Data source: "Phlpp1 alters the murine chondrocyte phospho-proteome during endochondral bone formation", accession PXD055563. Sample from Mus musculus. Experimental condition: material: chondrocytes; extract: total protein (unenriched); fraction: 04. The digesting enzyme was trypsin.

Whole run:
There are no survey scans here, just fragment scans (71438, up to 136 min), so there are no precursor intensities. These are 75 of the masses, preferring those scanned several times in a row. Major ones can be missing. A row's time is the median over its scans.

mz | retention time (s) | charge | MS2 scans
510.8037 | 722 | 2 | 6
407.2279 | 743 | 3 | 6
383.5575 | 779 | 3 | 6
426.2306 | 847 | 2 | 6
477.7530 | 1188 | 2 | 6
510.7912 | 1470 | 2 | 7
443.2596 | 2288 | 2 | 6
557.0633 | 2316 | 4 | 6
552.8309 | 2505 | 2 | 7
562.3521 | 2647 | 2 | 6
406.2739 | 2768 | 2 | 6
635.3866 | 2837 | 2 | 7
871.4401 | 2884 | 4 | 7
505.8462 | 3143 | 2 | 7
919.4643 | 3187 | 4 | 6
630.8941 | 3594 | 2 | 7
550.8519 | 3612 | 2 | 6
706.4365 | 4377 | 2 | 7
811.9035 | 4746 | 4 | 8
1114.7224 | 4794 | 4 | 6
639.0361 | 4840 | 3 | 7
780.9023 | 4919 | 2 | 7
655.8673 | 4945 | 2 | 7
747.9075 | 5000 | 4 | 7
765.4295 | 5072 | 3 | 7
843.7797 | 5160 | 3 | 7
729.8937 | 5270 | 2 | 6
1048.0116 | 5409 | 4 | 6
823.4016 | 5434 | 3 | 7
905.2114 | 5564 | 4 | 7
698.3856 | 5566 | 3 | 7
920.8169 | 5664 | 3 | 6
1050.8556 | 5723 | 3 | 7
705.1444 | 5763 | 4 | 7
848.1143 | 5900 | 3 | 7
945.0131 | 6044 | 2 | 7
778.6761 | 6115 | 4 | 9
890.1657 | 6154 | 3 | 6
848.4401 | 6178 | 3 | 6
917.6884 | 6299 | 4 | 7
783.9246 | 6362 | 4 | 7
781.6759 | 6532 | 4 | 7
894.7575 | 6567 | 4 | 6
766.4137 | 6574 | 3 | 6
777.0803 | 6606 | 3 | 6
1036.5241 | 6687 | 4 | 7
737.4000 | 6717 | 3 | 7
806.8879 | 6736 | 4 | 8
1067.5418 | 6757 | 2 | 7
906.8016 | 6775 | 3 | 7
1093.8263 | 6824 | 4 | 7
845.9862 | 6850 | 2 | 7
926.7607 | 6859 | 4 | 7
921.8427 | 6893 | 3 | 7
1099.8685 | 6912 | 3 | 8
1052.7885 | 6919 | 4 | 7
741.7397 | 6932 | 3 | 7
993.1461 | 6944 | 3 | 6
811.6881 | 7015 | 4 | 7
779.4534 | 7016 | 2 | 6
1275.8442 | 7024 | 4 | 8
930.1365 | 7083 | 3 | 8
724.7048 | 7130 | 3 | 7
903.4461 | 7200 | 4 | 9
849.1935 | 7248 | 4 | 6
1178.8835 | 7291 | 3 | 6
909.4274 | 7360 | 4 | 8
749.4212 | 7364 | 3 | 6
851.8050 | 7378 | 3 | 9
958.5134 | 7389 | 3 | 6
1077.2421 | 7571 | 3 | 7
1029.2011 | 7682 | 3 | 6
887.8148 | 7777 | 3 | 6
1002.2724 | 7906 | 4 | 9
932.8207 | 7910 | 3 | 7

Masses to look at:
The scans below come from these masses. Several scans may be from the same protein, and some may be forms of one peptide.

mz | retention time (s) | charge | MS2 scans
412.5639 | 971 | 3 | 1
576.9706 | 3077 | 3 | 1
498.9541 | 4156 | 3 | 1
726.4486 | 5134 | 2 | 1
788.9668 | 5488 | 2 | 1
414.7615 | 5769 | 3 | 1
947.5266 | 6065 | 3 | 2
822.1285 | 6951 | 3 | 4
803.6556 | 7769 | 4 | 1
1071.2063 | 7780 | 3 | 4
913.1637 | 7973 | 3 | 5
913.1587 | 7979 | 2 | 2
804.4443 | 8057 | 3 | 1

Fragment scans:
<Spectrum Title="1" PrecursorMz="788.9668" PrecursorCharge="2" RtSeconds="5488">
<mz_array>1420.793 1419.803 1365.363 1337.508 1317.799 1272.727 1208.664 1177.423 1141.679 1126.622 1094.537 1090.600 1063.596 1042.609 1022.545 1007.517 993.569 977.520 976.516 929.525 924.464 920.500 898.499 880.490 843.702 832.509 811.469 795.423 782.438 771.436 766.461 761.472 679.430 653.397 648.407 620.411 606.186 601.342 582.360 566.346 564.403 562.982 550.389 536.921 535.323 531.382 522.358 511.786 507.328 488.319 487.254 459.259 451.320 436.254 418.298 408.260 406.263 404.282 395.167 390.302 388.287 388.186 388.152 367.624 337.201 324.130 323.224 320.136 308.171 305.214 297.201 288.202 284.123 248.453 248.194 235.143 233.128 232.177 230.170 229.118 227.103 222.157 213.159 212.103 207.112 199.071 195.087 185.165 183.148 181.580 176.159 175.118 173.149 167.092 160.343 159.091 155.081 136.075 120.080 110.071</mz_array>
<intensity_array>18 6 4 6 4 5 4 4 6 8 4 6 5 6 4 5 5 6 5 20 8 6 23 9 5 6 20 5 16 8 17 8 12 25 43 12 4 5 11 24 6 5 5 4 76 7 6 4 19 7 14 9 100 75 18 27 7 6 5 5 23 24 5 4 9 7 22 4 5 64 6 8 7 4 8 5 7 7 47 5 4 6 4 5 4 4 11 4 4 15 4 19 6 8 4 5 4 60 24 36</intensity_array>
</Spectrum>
Rank 1: [TMTpro]-MVIYSIDK[TMTpro], near certain
Source protein: PAT complex subunit CCDC47 (Ccdc47, Q9D024)
Peaks accounted for: 136.075 (immonium Y); 185.165 (VI-CO internal); 213.159 (VI internal); 229.118 (ID internal); 305.214 (tag ion); 408.260 (a1+); 436.254 (b1+); 451.320 (y1+); 507.328 (a2+); 535.323 (b2+); 566.346 (y2+); 620.411 (a3+); 648.407 (b3+); 679.430 (y3+); 766.461 (y4+); 811.469 (b4+); 880.490 (b5-H2O+); 898.499 (b5+); 929.525 (y5+); 993.569 (b6-H2O+); 1042.609 (y6+); 1126.622 (b7+); 1141.679 (y7+)

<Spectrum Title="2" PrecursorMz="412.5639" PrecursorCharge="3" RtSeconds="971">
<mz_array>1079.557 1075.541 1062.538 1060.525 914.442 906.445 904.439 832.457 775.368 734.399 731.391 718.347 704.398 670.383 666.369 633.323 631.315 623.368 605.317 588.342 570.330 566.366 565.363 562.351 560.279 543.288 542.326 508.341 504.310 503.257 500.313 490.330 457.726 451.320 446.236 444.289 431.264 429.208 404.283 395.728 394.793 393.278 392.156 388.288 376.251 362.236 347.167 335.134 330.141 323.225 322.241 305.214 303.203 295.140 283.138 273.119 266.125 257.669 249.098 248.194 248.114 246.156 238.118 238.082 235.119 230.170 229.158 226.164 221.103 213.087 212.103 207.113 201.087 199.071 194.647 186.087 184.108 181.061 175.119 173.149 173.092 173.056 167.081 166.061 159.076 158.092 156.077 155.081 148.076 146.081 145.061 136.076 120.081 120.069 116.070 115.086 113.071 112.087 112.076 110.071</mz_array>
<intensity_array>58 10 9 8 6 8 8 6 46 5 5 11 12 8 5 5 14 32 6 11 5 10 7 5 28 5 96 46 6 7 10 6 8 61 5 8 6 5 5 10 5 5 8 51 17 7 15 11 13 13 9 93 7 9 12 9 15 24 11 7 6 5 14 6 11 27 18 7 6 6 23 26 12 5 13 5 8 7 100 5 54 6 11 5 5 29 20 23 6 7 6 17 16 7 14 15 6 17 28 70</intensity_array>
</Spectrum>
Rank 1: [TMTpro]-RGSAGGVGDR, near certain
Source protein: Protein TMED8 (Tmed8, Q3UHI4)
Peaks accounted for: 112.087 (immonium R-NH3); 158.092 (y1-NH3+); 175.119 (y1+); 273.119 (y2-NH3+); 305.214 (tag ion); 330.141 (y3-NH3+); 347.167 (y3+); 395.728 (b6++); 429.208 (y4-NH3+); 446.236 (y4+); 503.257 (y5+); 560.279 (y6+); 588.342 (b3-NH3+); 631.315 (y7+); 718.347 (y8+); 775.368 (y9+)

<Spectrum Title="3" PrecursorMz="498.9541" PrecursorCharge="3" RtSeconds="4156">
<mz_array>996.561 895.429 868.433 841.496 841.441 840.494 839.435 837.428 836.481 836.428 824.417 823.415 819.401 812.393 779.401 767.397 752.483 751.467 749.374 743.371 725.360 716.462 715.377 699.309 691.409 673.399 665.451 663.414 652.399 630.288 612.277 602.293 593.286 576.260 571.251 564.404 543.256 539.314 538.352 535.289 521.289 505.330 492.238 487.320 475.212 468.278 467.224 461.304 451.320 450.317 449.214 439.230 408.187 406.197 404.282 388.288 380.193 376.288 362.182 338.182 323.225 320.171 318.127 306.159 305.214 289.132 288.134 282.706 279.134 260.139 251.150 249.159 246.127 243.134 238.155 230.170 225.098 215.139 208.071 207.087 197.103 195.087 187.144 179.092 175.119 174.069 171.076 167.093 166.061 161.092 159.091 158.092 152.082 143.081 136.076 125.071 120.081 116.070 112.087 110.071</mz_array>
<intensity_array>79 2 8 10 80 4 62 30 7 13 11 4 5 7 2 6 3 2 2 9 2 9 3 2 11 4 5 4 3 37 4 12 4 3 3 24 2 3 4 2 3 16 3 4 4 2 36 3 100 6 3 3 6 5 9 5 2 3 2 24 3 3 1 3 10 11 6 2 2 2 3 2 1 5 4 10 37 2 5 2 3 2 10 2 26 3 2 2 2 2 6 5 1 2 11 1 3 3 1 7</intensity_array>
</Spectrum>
Rank 1: SHLEYLSTLK[TMTpro], near certain
Source protein: Amino acid transporter heavy chain SLC3A2 (Slc3a2, P10852)
Peaks accounted for: 110.071 (immonium H); 136.076 (immonium Y); 197.103 (a2+); 207.087 (b2-H2O+); 225.098 (b2+); 282.706 (y2++); 305.214 (tag ion); 320.171 (b3-H2O+); 338.182 (b3+); 362.182 (HLE-H2O internal); 380.193 (HLE internal); 406.197 (LEY internal); 439.230 (a4+); 449.214 (b4-H2O+); 451.320 (y1+); 467.224 (b4+); 543.256 (HLEY internal); 564.404 (y2+); 602.293 (a5+); 612.277 (b5-H2O+); 630.288 (b5+); 665.451 (y3+); 715.377 (a6+); 725.360 (b6-H2O+); 743.371 (b6+); 752.483 (y4+); 812.393 (b7-H2O+)

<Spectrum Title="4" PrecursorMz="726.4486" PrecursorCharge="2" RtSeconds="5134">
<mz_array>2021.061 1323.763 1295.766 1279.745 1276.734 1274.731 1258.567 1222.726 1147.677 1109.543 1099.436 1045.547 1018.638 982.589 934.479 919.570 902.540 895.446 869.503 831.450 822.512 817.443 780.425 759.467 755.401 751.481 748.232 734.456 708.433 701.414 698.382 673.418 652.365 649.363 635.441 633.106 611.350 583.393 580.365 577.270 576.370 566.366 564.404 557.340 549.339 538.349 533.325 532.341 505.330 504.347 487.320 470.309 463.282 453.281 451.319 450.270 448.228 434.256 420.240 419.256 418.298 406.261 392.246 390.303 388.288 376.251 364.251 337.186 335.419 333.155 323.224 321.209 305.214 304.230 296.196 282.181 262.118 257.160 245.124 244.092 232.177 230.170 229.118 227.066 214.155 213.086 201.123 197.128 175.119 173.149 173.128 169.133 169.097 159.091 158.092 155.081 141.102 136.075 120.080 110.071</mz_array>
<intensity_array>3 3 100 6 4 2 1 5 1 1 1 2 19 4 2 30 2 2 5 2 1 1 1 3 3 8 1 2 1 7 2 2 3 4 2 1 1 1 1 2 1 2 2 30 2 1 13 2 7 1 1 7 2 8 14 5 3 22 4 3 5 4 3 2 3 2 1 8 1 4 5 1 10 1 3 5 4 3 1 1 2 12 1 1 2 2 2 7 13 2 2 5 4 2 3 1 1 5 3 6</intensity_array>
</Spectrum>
Rank 1: [TMTpro]-EVPAPALPVVR, near certain
Source protein: Ubiquitin carboxyl-terminal hydrolase 39 (Usp39, Q3TIX9)
Peaks accounted for: 158.092 (y1-NH3+); 175.119 (y1+); 257.160 (y2-NH3+); 282.181 (PAL internal); 296.196 (PVV internal); 305.214 (tag ion); 337.186 (PAPA internal); 406.261 (a1+); 434.256 (b1+); 450.270 (PAPAL internal); 453.281 (y4-NH3+); 470.309 (y4+); 505.330 (a2+); 533.325 (b2+); 566.366 (y5-NH3+); 583.393 (y5+); 673.418 (a4+); 701.414 (b4+); 734.456 (y7-NH3+); 751.481 (y7+); 822.512 (y8+); 869.503 (b6+); 902.540 (y9-NH3+); 919.570 (y9+); 982.589 (b7+); 1018.638 (y10+)
Apparently also in the isolation window: [TMTpro]-ISM[Oxidation]QDVDLSLGSC[Carbamidomethyl]K[TMTpro] (3+), giving 451.319 (y1+); 611.350 (y2+); 652.365 (b3+); 698.382 (y3+); 755.401 (y4+); 780.425 (b4+); 895.446 (b5+); 1109.543 (b7+)

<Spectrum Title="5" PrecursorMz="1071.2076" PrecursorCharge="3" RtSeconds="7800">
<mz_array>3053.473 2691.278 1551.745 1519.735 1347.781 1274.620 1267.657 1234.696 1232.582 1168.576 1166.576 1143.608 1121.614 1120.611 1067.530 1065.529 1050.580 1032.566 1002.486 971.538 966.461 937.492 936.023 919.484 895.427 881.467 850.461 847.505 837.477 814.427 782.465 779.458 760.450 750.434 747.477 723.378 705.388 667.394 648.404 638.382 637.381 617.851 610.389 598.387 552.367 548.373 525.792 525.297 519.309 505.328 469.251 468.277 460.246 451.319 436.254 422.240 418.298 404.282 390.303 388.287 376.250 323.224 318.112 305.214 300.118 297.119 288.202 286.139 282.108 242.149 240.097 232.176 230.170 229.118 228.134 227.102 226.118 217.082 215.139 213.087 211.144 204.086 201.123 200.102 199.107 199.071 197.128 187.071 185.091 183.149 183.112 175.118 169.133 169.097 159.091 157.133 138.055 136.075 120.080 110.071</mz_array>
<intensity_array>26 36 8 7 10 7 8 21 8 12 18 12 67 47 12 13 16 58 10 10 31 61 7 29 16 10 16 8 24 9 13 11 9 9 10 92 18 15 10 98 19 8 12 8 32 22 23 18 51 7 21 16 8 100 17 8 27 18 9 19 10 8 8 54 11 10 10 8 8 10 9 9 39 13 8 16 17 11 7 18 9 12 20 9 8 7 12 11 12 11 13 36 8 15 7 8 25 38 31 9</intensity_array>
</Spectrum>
Rank 1: [TMTpro]-YGLPDSLAILSEMGEVTEGMM[Oxidation]DTK[TMTpro], very likely
Source protein: PAT complex subunit CCDC47 (Ccdc47, Q9D024)
Peaks accounted for: 136.075 (immonium Y); 282.108 (PDS-H2O internal); 286.139 (GEV internal); 300.118 (PDS internal); 305.214 (tag ion); 318.112 (EMG internal); 451.319 (y1+); 468.277 (b1+); 525.297 (b2+); 552.367 (y2+); 610.389 (a3+); 638.382 (b3+); 667.394 (y3+); 750.434 (y4-CH4SO+); 814.427 (y4+); 850.461 (b5+); 881.467 (y5-CH4SO+); 919.484 (b6-H2O+); 937.492 (b6+); 1002.486 (y6+); 1032.566 (b7-H2O+); 1050.580 (b7+); 1065.529 (prec-NH3+++); 1067.530 (y7-CH4SO+); 1121.614 (b8+); 1168.576 (y8-CH4SO+); 1232.582 (y8+); 1234.696 (b9+); 1267.657 (y9-CH4SO+); 1347.781 (b10+)

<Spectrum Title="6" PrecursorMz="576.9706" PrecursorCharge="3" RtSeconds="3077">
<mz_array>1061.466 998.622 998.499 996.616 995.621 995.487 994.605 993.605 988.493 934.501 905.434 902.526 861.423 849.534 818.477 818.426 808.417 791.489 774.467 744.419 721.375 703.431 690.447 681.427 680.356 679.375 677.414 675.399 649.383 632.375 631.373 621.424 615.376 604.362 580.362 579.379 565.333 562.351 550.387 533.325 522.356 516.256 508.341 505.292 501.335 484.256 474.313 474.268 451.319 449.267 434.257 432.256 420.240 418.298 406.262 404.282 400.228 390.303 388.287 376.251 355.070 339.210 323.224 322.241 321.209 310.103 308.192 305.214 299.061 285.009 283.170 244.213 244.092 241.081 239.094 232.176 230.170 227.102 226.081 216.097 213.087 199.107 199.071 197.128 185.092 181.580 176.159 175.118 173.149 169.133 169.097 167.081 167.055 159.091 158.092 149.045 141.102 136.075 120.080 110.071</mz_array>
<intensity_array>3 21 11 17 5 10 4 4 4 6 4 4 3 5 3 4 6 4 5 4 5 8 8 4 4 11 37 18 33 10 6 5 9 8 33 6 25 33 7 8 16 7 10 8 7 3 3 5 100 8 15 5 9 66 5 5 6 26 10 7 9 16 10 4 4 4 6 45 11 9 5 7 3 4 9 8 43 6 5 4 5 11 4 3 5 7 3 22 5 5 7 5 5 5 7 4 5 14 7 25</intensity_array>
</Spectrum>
Rank 1: [TMTpro]-IM[Oxidation]NEEDPEK[TMTpro], near certain
Source protein: PAT complex subunit CCDC47 (Ccdc47, Q9D024)
Peaks accounted for: 305.214 (tag ion); 339.210 (y3++); 390.303 (a1+); 418.298 (b1+); 451.319 (y1+); 501.335 (b2-CH4SO+); 562.351 (y2-H2O+); 565.333 (b2+); 580.362 (y2+); 615.376 (b3-CH4SO+); 677.414 (y3+); 679.375 (b3+); 744.419 (b4-CH4SO+); 808.417 (b4+); 988.493 (b6-CH4SO+)

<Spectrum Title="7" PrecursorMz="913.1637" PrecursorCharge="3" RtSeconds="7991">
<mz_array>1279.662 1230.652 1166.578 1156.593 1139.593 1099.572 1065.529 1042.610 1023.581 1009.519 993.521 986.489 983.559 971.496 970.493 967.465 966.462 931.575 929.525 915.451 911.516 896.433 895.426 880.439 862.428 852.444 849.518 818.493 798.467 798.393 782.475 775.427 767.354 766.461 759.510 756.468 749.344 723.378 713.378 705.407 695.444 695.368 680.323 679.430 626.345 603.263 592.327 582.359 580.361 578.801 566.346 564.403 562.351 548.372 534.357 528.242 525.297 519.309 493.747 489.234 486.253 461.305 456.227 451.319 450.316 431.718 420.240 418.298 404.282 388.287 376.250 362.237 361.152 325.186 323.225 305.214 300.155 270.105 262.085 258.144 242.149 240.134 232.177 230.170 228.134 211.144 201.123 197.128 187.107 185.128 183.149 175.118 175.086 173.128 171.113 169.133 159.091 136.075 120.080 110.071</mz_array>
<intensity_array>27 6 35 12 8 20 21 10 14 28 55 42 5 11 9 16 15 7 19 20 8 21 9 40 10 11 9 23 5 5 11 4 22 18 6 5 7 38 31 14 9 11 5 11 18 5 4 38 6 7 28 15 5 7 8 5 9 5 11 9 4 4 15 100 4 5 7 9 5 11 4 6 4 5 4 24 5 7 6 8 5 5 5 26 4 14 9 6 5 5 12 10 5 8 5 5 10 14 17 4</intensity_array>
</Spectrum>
Rank 1: [TMTpro]-DMESLLPLMNM[Oxidation]VIYSIDK[TMTpro] isolated at M+1, toss-up; else [TMTpro]-DMESLLPLM[Oxidation]NMVIYSIDK[TMTpro] isolated at M+1, long shot; else [TMTpro]-DMESLLP[Oxidation]LMNMVIYSIDK[TMTpro] isolated at M+1, long shot
Source protein: PAT complex subunit CCDC47 (Ccdc47, Q9D024)
Peaks accounted for, assuming the first: 136.075 (immonium Y); 305.214 (tag ion); 361.152 (NM[Oxidation]V internal); 420.240 (b1+); 451.319 (y1+); 456.227 (PLMN internal); 566.346 (y2+); 603.263 (PLMNM[Oxidation] internal); 679.430 (y3+); 680.323 (b3+); 749.344 (b4-H2O+); 766.461 (y4+); 767.354 (b4+); 852.444 (a5+); 862.428 (b5-H2O+); 880.439 (b5+); 911.516 (y5-H2O+); 929.525 (y5+); 993.521 (b6+); 1042.610 (y6+)

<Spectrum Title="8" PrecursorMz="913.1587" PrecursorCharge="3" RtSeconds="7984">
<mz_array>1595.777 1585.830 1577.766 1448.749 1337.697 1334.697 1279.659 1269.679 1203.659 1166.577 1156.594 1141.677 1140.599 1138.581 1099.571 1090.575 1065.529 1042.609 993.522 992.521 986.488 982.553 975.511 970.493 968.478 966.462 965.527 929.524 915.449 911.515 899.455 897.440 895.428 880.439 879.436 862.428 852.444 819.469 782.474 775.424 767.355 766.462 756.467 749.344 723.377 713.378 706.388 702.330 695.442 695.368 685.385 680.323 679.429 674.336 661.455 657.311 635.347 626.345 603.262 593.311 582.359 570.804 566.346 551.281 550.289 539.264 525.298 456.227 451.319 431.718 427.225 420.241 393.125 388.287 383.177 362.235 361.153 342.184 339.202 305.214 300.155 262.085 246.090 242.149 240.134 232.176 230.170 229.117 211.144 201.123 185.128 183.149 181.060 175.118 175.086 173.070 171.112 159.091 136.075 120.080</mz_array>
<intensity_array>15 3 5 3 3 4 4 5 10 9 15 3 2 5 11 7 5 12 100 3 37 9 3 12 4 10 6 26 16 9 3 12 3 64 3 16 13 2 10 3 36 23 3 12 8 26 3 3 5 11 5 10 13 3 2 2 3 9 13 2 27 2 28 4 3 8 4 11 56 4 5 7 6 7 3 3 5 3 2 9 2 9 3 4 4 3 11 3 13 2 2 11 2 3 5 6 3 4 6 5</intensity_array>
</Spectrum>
Rank 1: [TMTpro]-DMESLLPLMNM[Oxidation]VIYSIDK[TMTpro] isolated at M+1, very likely
Source protein: PAT complex subunit CCDC47 (Ccdc47, Q9D024)
Peaks accounted for: 136.075 (immonium Y); 183.149 (LP-CO internal); 201.123 (SL internal); 211.144 (LP internal); 229.117 (ID internal); 246.090 (MN internal); 262.085 (NM[Oxidation] internal); 305.214 (tag ion); 342.184 (PLM internal); 361.153 (NM[Oxidation]V internal); 393.125 (MNM[Oxidation] internal); 420.241 (b1+); 451.319 (y1+); 456.227 (PLMN internal); 551.281 (b2+); 566.346 (y2+); 603.262 (PLMNM[Oxidation] internal); 679.429 (y3+); 680.323 (b3+); 702.330 (PLMNM[Oxidation]V internal); 749.344 (b4-H2O+); 766.462 (y4+); 767.355 (b4+); 852.444 (a5+); 862.428 (b5-H2O+); 880.439 (b5+); 911.515 (y5-H2O+); 929.524 (y5+); 965.527 (a6+); 975.511 (b6-H2O+); 993.522 (b6+); 1042.609 (y6+); 1090.575 (b7+); 1141.677 (y7+); 1203.659 (b8+); 1334.697 (b9+); 1448.749 (b10+); 1577.766 (b11-H2O+); 1595.777 (b11+)

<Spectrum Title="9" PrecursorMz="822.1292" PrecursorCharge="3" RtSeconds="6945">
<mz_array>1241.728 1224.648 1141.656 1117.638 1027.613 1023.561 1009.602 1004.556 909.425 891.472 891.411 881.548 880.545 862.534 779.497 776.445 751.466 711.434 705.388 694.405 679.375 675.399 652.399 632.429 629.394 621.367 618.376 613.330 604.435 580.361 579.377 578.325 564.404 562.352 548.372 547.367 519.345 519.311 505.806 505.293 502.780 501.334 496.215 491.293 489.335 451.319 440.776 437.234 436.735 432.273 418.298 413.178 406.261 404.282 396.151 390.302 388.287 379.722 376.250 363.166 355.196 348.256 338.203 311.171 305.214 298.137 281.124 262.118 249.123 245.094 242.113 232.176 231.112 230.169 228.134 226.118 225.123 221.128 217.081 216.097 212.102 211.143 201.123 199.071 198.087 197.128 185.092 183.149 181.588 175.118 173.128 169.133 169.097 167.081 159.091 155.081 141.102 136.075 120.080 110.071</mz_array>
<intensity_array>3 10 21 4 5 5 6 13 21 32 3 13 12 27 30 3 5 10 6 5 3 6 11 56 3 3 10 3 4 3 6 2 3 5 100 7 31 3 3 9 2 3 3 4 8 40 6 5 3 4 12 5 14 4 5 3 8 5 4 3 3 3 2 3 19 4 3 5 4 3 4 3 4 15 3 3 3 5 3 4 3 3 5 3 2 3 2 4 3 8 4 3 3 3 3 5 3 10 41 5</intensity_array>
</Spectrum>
Rank 1: [TMTpro]-TLLFTFNVPGSGNTYPK[TMTpro], near certain
Source protein: PAT complex subunit CCDC47 (Ccdc47, Q9D024)
Peaks accounted for: 120.080 (immonium F); 136.075 (immonium Y); 155.081 (PG internal); 169.133 (VP-CO internal); 197.128 (VP internal); 198.087 (NT-H2O internal); 216.097 (NT internal); 221.128 (FT-CO internal); 231.112 (FT-H2O internal); 242.113 (PGS internal); 249.123 (FT internal); 262.118 (FN internal); 305.214 (tag ion); 311.171 (NVP internal); 363.166 (TFN internal); 406.261 (b1+); 413.178 (PGSGN internal); 451.319 (y1+); 501.334 (b2-H2O+); 519.345 (b2+); 548.372 (y2+); 604.435 (a3+); 632.429 (b3+); 694.405 (y3-NH3+); 711.434 (y3+); 779.497 (b4+); 862.534 (b5-H2O+); 880.545 (b5+); 881.548 (b5+ iso1); 1009.602 (b6-H2O+); 1027.613 (b6+); 1141.656 (b7+); 1224.648 (y9+)

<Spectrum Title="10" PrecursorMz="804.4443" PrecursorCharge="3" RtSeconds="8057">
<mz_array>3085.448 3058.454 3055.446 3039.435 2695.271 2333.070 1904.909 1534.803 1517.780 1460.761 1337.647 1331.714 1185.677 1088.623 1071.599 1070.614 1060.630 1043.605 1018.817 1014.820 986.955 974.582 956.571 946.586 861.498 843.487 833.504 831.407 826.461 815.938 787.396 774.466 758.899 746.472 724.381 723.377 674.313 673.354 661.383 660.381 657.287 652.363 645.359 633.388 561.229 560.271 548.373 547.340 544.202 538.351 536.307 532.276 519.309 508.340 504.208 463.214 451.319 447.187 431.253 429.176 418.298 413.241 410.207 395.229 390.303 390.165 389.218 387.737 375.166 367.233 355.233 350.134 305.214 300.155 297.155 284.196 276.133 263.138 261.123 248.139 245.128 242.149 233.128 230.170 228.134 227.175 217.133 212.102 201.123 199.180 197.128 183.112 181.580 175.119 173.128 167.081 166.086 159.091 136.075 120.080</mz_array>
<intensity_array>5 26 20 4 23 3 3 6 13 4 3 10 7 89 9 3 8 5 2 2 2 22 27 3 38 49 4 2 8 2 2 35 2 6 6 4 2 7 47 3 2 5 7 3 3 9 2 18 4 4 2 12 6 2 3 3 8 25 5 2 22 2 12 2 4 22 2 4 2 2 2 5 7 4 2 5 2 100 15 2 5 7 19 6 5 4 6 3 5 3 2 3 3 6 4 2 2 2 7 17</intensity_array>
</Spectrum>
Rank 1: [TMTpro]-LENLSLNPYEGLLLQFPF, near certain
Source protein: Amino acid transporter heavy chain SLC3A2 (Slc3a2, P10852)
Peaks accounted for: 120.080 (immonium F); 136.075 (immonium Y); 166.086 (y1+); 173.128 (LS-CO internal); 183.112 (LS-H2O internal); 199.180 (LL-CO internal); 201.123 (LS internal); 212.102 (NP internal); 227.175 (LL internal); 228.134 (NL internal); 233.128 (PY-CO internal); 242.149 (LQ internal); 245.128 (y2-H2O+); 248.139 (QF-CO internal); 261.123 (PY internal); 263.138 (y2+); 276.133 (QF internal); 284.196 (GLL internal); 300.155 (EGL internal); 305.214 (tag ion); 350.134 (YEG internal); 355.233 (LLQ internal); 375.166 (NPY internal); 389.218 (LQF internal); 390.165 (PYE internal); 390.303 (a1+); 410.207 (y3+); 413.241 (EGLL internal); 418.298 (b1+); 447.187 (PYEG internal); 463.214 (YEGL internal); 504.208 (NPYE internal); 547.340 (b2+); 560.271 (PYEGL internal); 633.388 (a3+); 661.383 (b3+); 673.354 (PYEGLL internal); 746.472 (a4+); 774.466 (b4+); 833.504 (a5+); 843.487 (b5-H2O+); 861.498 (b5+); 946.586 (a6+); 956.571 (b6-H2O+); 974.582 (b6+); 1060.630 (a7+); 1070.614 (b7-H2O+); 1071.599 (b7-NH3+); 1088.623 (b7+); 1185.677 (b8+); 1331.714 (b9-NH3+); 1460.761 (b10-NH3+); 1517.780 (b11-NH3+); 1534.803 (b11+)

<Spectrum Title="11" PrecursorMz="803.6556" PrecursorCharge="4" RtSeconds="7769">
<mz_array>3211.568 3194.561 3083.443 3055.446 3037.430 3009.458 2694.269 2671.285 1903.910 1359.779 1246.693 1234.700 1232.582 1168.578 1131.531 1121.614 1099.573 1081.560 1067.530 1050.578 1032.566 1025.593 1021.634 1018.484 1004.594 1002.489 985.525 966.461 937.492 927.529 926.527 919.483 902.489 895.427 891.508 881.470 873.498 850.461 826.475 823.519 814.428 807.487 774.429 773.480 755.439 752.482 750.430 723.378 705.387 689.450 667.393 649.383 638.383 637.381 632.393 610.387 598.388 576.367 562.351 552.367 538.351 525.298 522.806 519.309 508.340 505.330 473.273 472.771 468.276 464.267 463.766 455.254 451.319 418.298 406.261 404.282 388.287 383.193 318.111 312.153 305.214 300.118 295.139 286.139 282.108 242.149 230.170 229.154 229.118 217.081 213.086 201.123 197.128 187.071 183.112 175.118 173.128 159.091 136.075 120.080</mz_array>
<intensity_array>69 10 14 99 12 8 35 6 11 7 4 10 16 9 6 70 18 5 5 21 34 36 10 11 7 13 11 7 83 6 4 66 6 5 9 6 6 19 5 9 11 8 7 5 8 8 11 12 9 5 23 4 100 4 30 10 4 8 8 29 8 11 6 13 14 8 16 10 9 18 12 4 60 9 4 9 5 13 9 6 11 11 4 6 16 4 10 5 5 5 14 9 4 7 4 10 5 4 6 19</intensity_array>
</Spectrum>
The same neutral mass as scan 5, in a different charge state. Recurring here: that scan's b8+, b9+, y1+, y2+, y3+, y4+, y6+ and y8+.
Rank 1: [TMTpro]-YGLPDSLAILSEMGEVTEGMM[Oxidation]DTK[TMTpro], very likely
Source protein: PAT complex subunit CCDC47 (Ccdc47, Q9D024)
Peaks accounted for: 136.075 (immonium Y); 173.128 (SL-CO internal); 183.112 (SL-H2O internal); 187.071 (GE internal); 201.123 (SL internal); 213.086 (PD internal); 217.081 (SE internal); 229.118 (EV internal); 282.108 (PDS-H2O internal); 286.139 (GEV internal); 300.118 (PDS internal); 305.214 (tag ion); 318.111 (EMG internal); 383.193 (GLPD internal); 451.319 (y1+); 468.276 (b1+); 525.298 (b2+); 552.367 (y2+); 610.387 (a3+); 638.383 (b3+); 649.383 (y3-H2O+); 667.393 (y3+); 750.430 (y4-CH4SO+); 814.428 (y4+); 850.461 (b5+); 881.470 (y5-CH4SO+); 919.483 (b6-H2O+); 937.492 (b6+); 1002.489 (y6+); 1032.566 (b7-H2O+); 1050.578 (b7+); 1067.530 (y7-CH4SO+); 1121.614 (b8+); 1131.531 (y7+); 1168.578 (y8-CH4SO+); 1232.582 (y8+); 1234.700 (b9+)
Apparently also in the isolation window: [TMTpro]-SALLDSIQNLQVALTSK[TMTpro] (3+), giving 538.351 (y2+); 576.367 (b3+); 689.450 (b4+); 752.482 (y4+); 823.519 (y5+); 891.508 (b6+); 1004.594 (b7+); 1246.693 (b9+); 1359.779 (b10+)

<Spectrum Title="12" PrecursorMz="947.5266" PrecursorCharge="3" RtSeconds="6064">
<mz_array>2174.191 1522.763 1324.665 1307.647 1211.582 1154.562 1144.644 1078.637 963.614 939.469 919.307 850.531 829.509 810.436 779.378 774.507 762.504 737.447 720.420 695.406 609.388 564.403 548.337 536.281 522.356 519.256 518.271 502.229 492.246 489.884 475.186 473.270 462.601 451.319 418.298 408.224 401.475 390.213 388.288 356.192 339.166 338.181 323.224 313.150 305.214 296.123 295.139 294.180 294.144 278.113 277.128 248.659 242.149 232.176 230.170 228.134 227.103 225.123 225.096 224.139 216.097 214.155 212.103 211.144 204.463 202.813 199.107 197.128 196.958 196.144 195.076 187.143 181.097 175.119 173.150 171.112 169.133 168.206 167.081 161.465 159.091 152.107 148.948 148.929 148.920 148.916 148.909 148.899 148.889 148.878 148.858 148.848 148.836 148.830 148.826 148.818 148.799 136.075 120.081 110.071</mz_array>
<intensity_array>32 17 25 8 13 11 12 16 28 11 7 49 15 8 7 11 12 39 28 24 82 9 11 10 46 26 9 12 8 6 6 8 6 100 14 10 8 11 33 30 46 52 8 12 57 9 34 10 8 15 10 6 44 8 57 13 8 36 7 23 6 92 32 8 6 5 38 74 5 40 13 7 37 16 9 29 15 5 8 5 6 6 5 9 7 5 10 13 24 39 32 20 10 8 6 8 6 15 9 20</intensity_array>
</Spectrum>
Rank 1: QINPTLGSQEDFK[TMTpro]DLLQSAK[TMTpro], near certain
Source protein: Amino acid transporter heavy chain SLC3A2 (Slc3a2, P10852)
Peaks accounted for: 120.081 (immonium F); 214.155 (a2+); 224.139 (b2-H2O+); 225.123 (b2-NH3+); 242.149 (b2+); 295.139 (NPT-H2O internal); 305.214 (tag ion); 313.150 (NPT internal); 338.181 (b3-H2O+); 339.166 (b3-NH3+); 356.192 (b3+); 451.319 (y1+); 522.356 (y2+); 536.281 (b5-H2O+); 609.388 (y3+); 695.406 (DFK[TMTpro] internal); 720.420 (y4-NH3+); 737.447 (y4+); 774.507 (K[TMTpro]DLL internal); 810.436 (DFK[TMTpro]D internal); 829.509 (y9++); 850.531 (y5+); 963.614 (y6+); 1078.637 (y7+); 2174.191 (y14+)

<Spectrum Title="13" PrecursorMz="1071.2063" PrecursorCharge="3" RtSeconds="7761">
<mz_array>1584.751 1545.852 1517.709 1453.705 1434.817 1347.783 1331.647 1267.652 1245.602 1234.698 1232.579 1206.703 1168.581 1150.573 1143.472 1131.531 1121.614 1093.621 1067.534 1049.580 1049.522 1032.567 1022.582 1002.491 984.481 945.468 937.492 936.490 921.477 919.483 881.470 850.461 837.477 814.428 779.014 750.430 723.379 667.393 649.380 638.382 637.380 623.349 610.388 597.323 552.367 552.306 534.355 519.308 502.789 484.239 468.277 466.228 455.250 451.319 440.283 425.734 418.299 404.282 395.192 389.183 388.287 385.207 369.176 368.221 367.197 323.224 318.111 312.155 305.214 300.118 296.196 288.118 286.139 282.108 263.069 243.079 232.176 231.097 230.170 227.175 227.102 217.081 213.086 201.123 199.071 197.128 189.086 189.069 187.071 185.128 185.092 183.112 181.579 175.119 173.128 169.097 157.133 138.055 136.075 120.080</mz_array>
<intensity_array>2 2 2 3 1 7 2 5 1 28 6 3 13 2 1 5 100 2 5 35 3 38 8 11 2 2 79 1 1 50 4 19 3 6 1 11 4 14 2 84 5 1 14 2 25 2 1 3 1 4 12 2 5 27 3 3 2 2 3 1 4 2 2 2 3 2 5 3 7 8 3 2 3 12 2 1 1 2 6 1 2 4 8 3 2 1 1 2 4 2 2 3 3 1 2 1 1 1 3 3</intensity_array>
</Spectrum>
The same neutral mass as scan 11, at another charge and at about the same time. The peaks in common include scan 11's b9+, y1+, y2+, y3+, y4+, y6+, y7+ and y8+.
Rank 1: [TMTpro]-YGLPDSLAILSEMGEVTEGMM[Oxidation]DTK[TMTpro], near certain
Source protein: PAT complex subunit CCDC47 (Ccdc47, Q9D024)
Peaks accounted for: 136.075 (immonium Y); 157.133 (LA-CO internal); 173.128 (SL-CO internal); 183.112 (SL-H2O internal); 185.092 (PD-CO internal); 185.128 (LA internal); 187.071 (GE internal); 189.069 (MG internal); 189.086 (SE-CO internal); 199.071 (SE-H2O internal); 201.123 (SL internal); 213.086 (PD internal); 217.081 (SE internal); 227.175 (IL internal); 231.097 (TE internal); 263.069 (M[Oxidation]D internal); 282.108 (PDS-H2O internal); 286.139 (GEV internal); 288.118 (TEG internal); 300.118 (PDS internal); 305.214 (tag ion); 318.111 (EMG internal); 440.283 (a1+); 451.319 (y1+); 468.277 (b1+); 484.239 (PDSLA internal); 534.355 (y2-H2O+); 552.367 (y2+); 597.323 (PDSLAI internal); 610.388 (a3+); 638.382 (b3+); 649.380 (y3-H2O+); 667.393 (y3+); 750.430 (y4-CH4SO+); 814.428 (y4+); 850.461 (b5+); 881.470 (y5-CH4SO+); 919.483 (b6-H2O+); 937.492 (b6+); 945.468 (y5+); 984.481 (y6-H2O+); 1002.491 (y6+); 1032.567 (b7-H2O+); 1067.534 (y7-CH4SO+); 1093.621 (a8+); 1121.614 (b8+); 1131.531 (y7+); 1168.581 (y8-CH4SO+); 1206.703 (a9+); 1232.579 (y8+); 1234.698 (b9+); 1267.652 (y9-CH4SO+); 1331.647 (y9+); 1347.783 (b10+); 1434.817 (b11+); 1453.705 (y11-CH4SO+); 1517.709 (y11+); 1545.852 (b12-H2O+); 1584.751 (y12-CH4SO+)

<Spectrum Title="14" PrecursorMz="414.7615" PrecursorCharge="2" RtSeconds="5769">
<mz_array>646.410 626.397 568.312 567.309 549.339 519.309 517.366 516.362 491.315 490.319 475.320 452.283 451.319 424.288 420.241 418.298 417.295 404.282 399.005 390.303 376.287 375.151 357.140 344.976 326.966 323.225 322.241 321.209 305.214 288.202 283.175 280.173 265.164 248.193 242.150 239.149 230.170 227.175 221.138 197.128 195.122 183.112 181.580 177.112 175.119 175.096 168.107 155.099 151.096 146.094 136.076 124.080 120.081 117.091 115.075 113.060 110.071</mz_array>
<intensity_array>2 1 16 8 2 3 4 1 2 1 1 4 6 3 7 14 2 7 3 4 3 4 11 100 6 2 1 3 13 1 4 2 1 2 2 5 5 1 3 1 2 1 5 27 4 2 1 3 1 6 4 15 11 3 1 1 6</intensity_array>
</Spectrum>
Rank 1: unidentified

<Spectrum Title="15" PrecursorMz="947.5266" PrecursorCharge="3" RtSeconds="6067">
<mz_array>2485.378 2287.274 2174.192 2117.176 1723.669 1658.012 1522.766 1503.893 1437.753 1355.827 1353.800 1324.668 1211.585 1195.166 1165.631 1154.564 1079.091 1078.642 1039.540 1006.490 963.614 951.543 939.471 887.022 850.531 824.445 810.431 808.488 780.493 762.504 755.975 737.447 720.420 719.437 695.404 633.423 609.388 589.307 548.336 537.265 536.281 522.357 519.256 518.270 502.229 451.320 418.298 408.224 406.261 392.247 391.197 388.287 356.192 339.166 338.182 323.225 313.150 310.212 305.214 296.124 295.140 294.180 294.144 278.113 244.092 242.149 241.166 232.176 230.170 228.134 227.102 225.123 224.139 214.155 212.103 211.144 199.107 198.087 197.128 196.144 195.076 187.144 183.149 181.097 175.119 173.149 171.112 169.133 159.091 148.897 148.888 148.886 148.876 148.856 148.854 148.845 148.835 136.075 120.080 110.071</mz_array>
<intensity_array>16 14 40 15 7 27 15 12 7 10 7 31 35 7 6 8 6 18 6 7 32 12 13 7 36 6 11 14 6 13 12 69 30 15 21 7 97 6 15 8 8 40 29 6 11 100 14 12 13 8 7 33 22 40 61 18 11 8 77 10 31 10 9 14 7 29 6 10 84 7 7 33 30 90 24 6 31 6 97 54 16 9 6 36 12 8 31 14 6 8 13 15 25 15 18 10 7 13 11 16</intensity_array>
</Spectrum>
Same precursor as scan 12 and at about the same time. The peaks in common include scan 12's y1+, y2+, y3+, y4+, y5+, y6+, y7+ and y14+.
Rank 1: QINPTLGSQEDFK[TMTpro]DLLQSAK[TMTpro], near certain
Source protein: Amino acid transporter heavy chain SLC3A2 (Slc3a2, P10852)
Peaks accounted for: 120.080 (immonium F); 171.112 (LG internal); 181.097 (PT-H2O internal); 199.107 (PT internal); 212.103 (NP internal); 214.155 (a2+); 224.139 (b2-H2O+); 225.123 (b2-NH3+); 228.134 (IN internal); 242.149 (b2+); 295.140 (NPT-H2O internal); 305.214 (tag ion); 313.150 (NPT internal); 338.182 (b3-H2O+); 339.166 (b3-NH3+); 356.192 (b3+); 451.320 (y1+); 522.357 (y2+); 536.281 (b5-H2O+); 537.265 (b5-NH3+); 548.336 (K[TMTpro]D internal); 609.388 (y3+); 695.404 (DFK[TMTpro] internal); 719.437 (y4-H2O+); 720.420 (y4-NH3+); 737.447 (y4+); 755.975 (y8++); 808.488 (FK[TMTpro]DL internal); 810.431 (DFK[TMTpro]D internal); 824.445 (EDFK[TMTpro] internal); 850.531 (y5+); 887.022 (y10++); 951.543 (y11++); 963.614 (y6+); 1078.642 (y7+); 1079.091 (y14-NH3++); 1658.012 (y9+); 2117.176 (y13+); 2174.192 (y14+); 2287.274 (y15+); 2485.378 (y17+)

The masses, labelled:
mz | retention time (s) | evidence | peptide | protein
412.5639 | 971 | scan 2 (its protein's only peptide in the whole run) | [TMTpro]-RGSAGGVGDR | Tmed8 (rests on one peptide)
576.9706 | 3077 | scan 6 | [TMTpro]-IM[Oxidation]NEEDPEK[TMTpro] | Ccdc47
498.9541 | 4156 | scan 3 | SHLEYLSTLK[TMTpro] | Slc3a2
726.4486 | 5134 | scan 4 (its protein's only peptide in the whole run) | [TMTpro]-EVPAPALPVVR | Usp39 (rests on one peptide)
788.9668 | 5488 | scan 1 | [TMTpro]-MVIYSIDK[TMTpro] | Ccdc47
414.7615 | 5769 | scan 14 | unknown | -
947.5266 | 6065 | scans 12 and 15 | QINPTLGSQEDFK[TMTpro]DLLQSAK[TMTpro] | Slc3a2
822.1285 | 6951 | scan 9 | [TMTpro]-TLLFTFNVPGSGNTYPK[TMTpro] | Ccdc47
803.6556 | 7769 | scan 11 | [TMTpro]-YGLPDSLAILSEMGEVTEGMM[Oxidation]DTK[TMTpro] | Ccdc47
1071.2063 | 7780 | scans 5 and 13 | [TMTpro]-YGLPDSLAILSEMGEVTEGMM[Oxidation]DTK[TMTpro] | Ccdc47
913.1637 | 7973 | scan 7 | [TMTpro]-DMESLLPLMNM[Oxidation]VIYSIDK[TMTpro] isolated at M+1 (site uncertain) | Ccdc47
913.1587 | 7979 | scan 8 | [TMTpro]-DMESLLPLMNM[Oxidation]VIYSIDK[TMTpro] isolated at M+1 | Ccdc47
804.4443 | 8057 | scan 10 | [TMTpro]-LENLSLNPYEGLLLQFPF | Slc3a2

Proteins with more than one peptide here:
- Scans 1, 5, 6, 7, 8, 9, 11 and 13: 5 peptides of PAT complex subunit CCDC47 (Ccdc47, Q9D024). These scans cover residues 293-316, 358-392 and 444-452 of its 483 residues.
- Scans 3, 10, 12 and 15: 3 peptides of Amino acid transporter heavy chain SLC3A2 (Slc3a2, P10852). These scans cover residues 139-148, 172-191 and 507-524 of its 526 residues.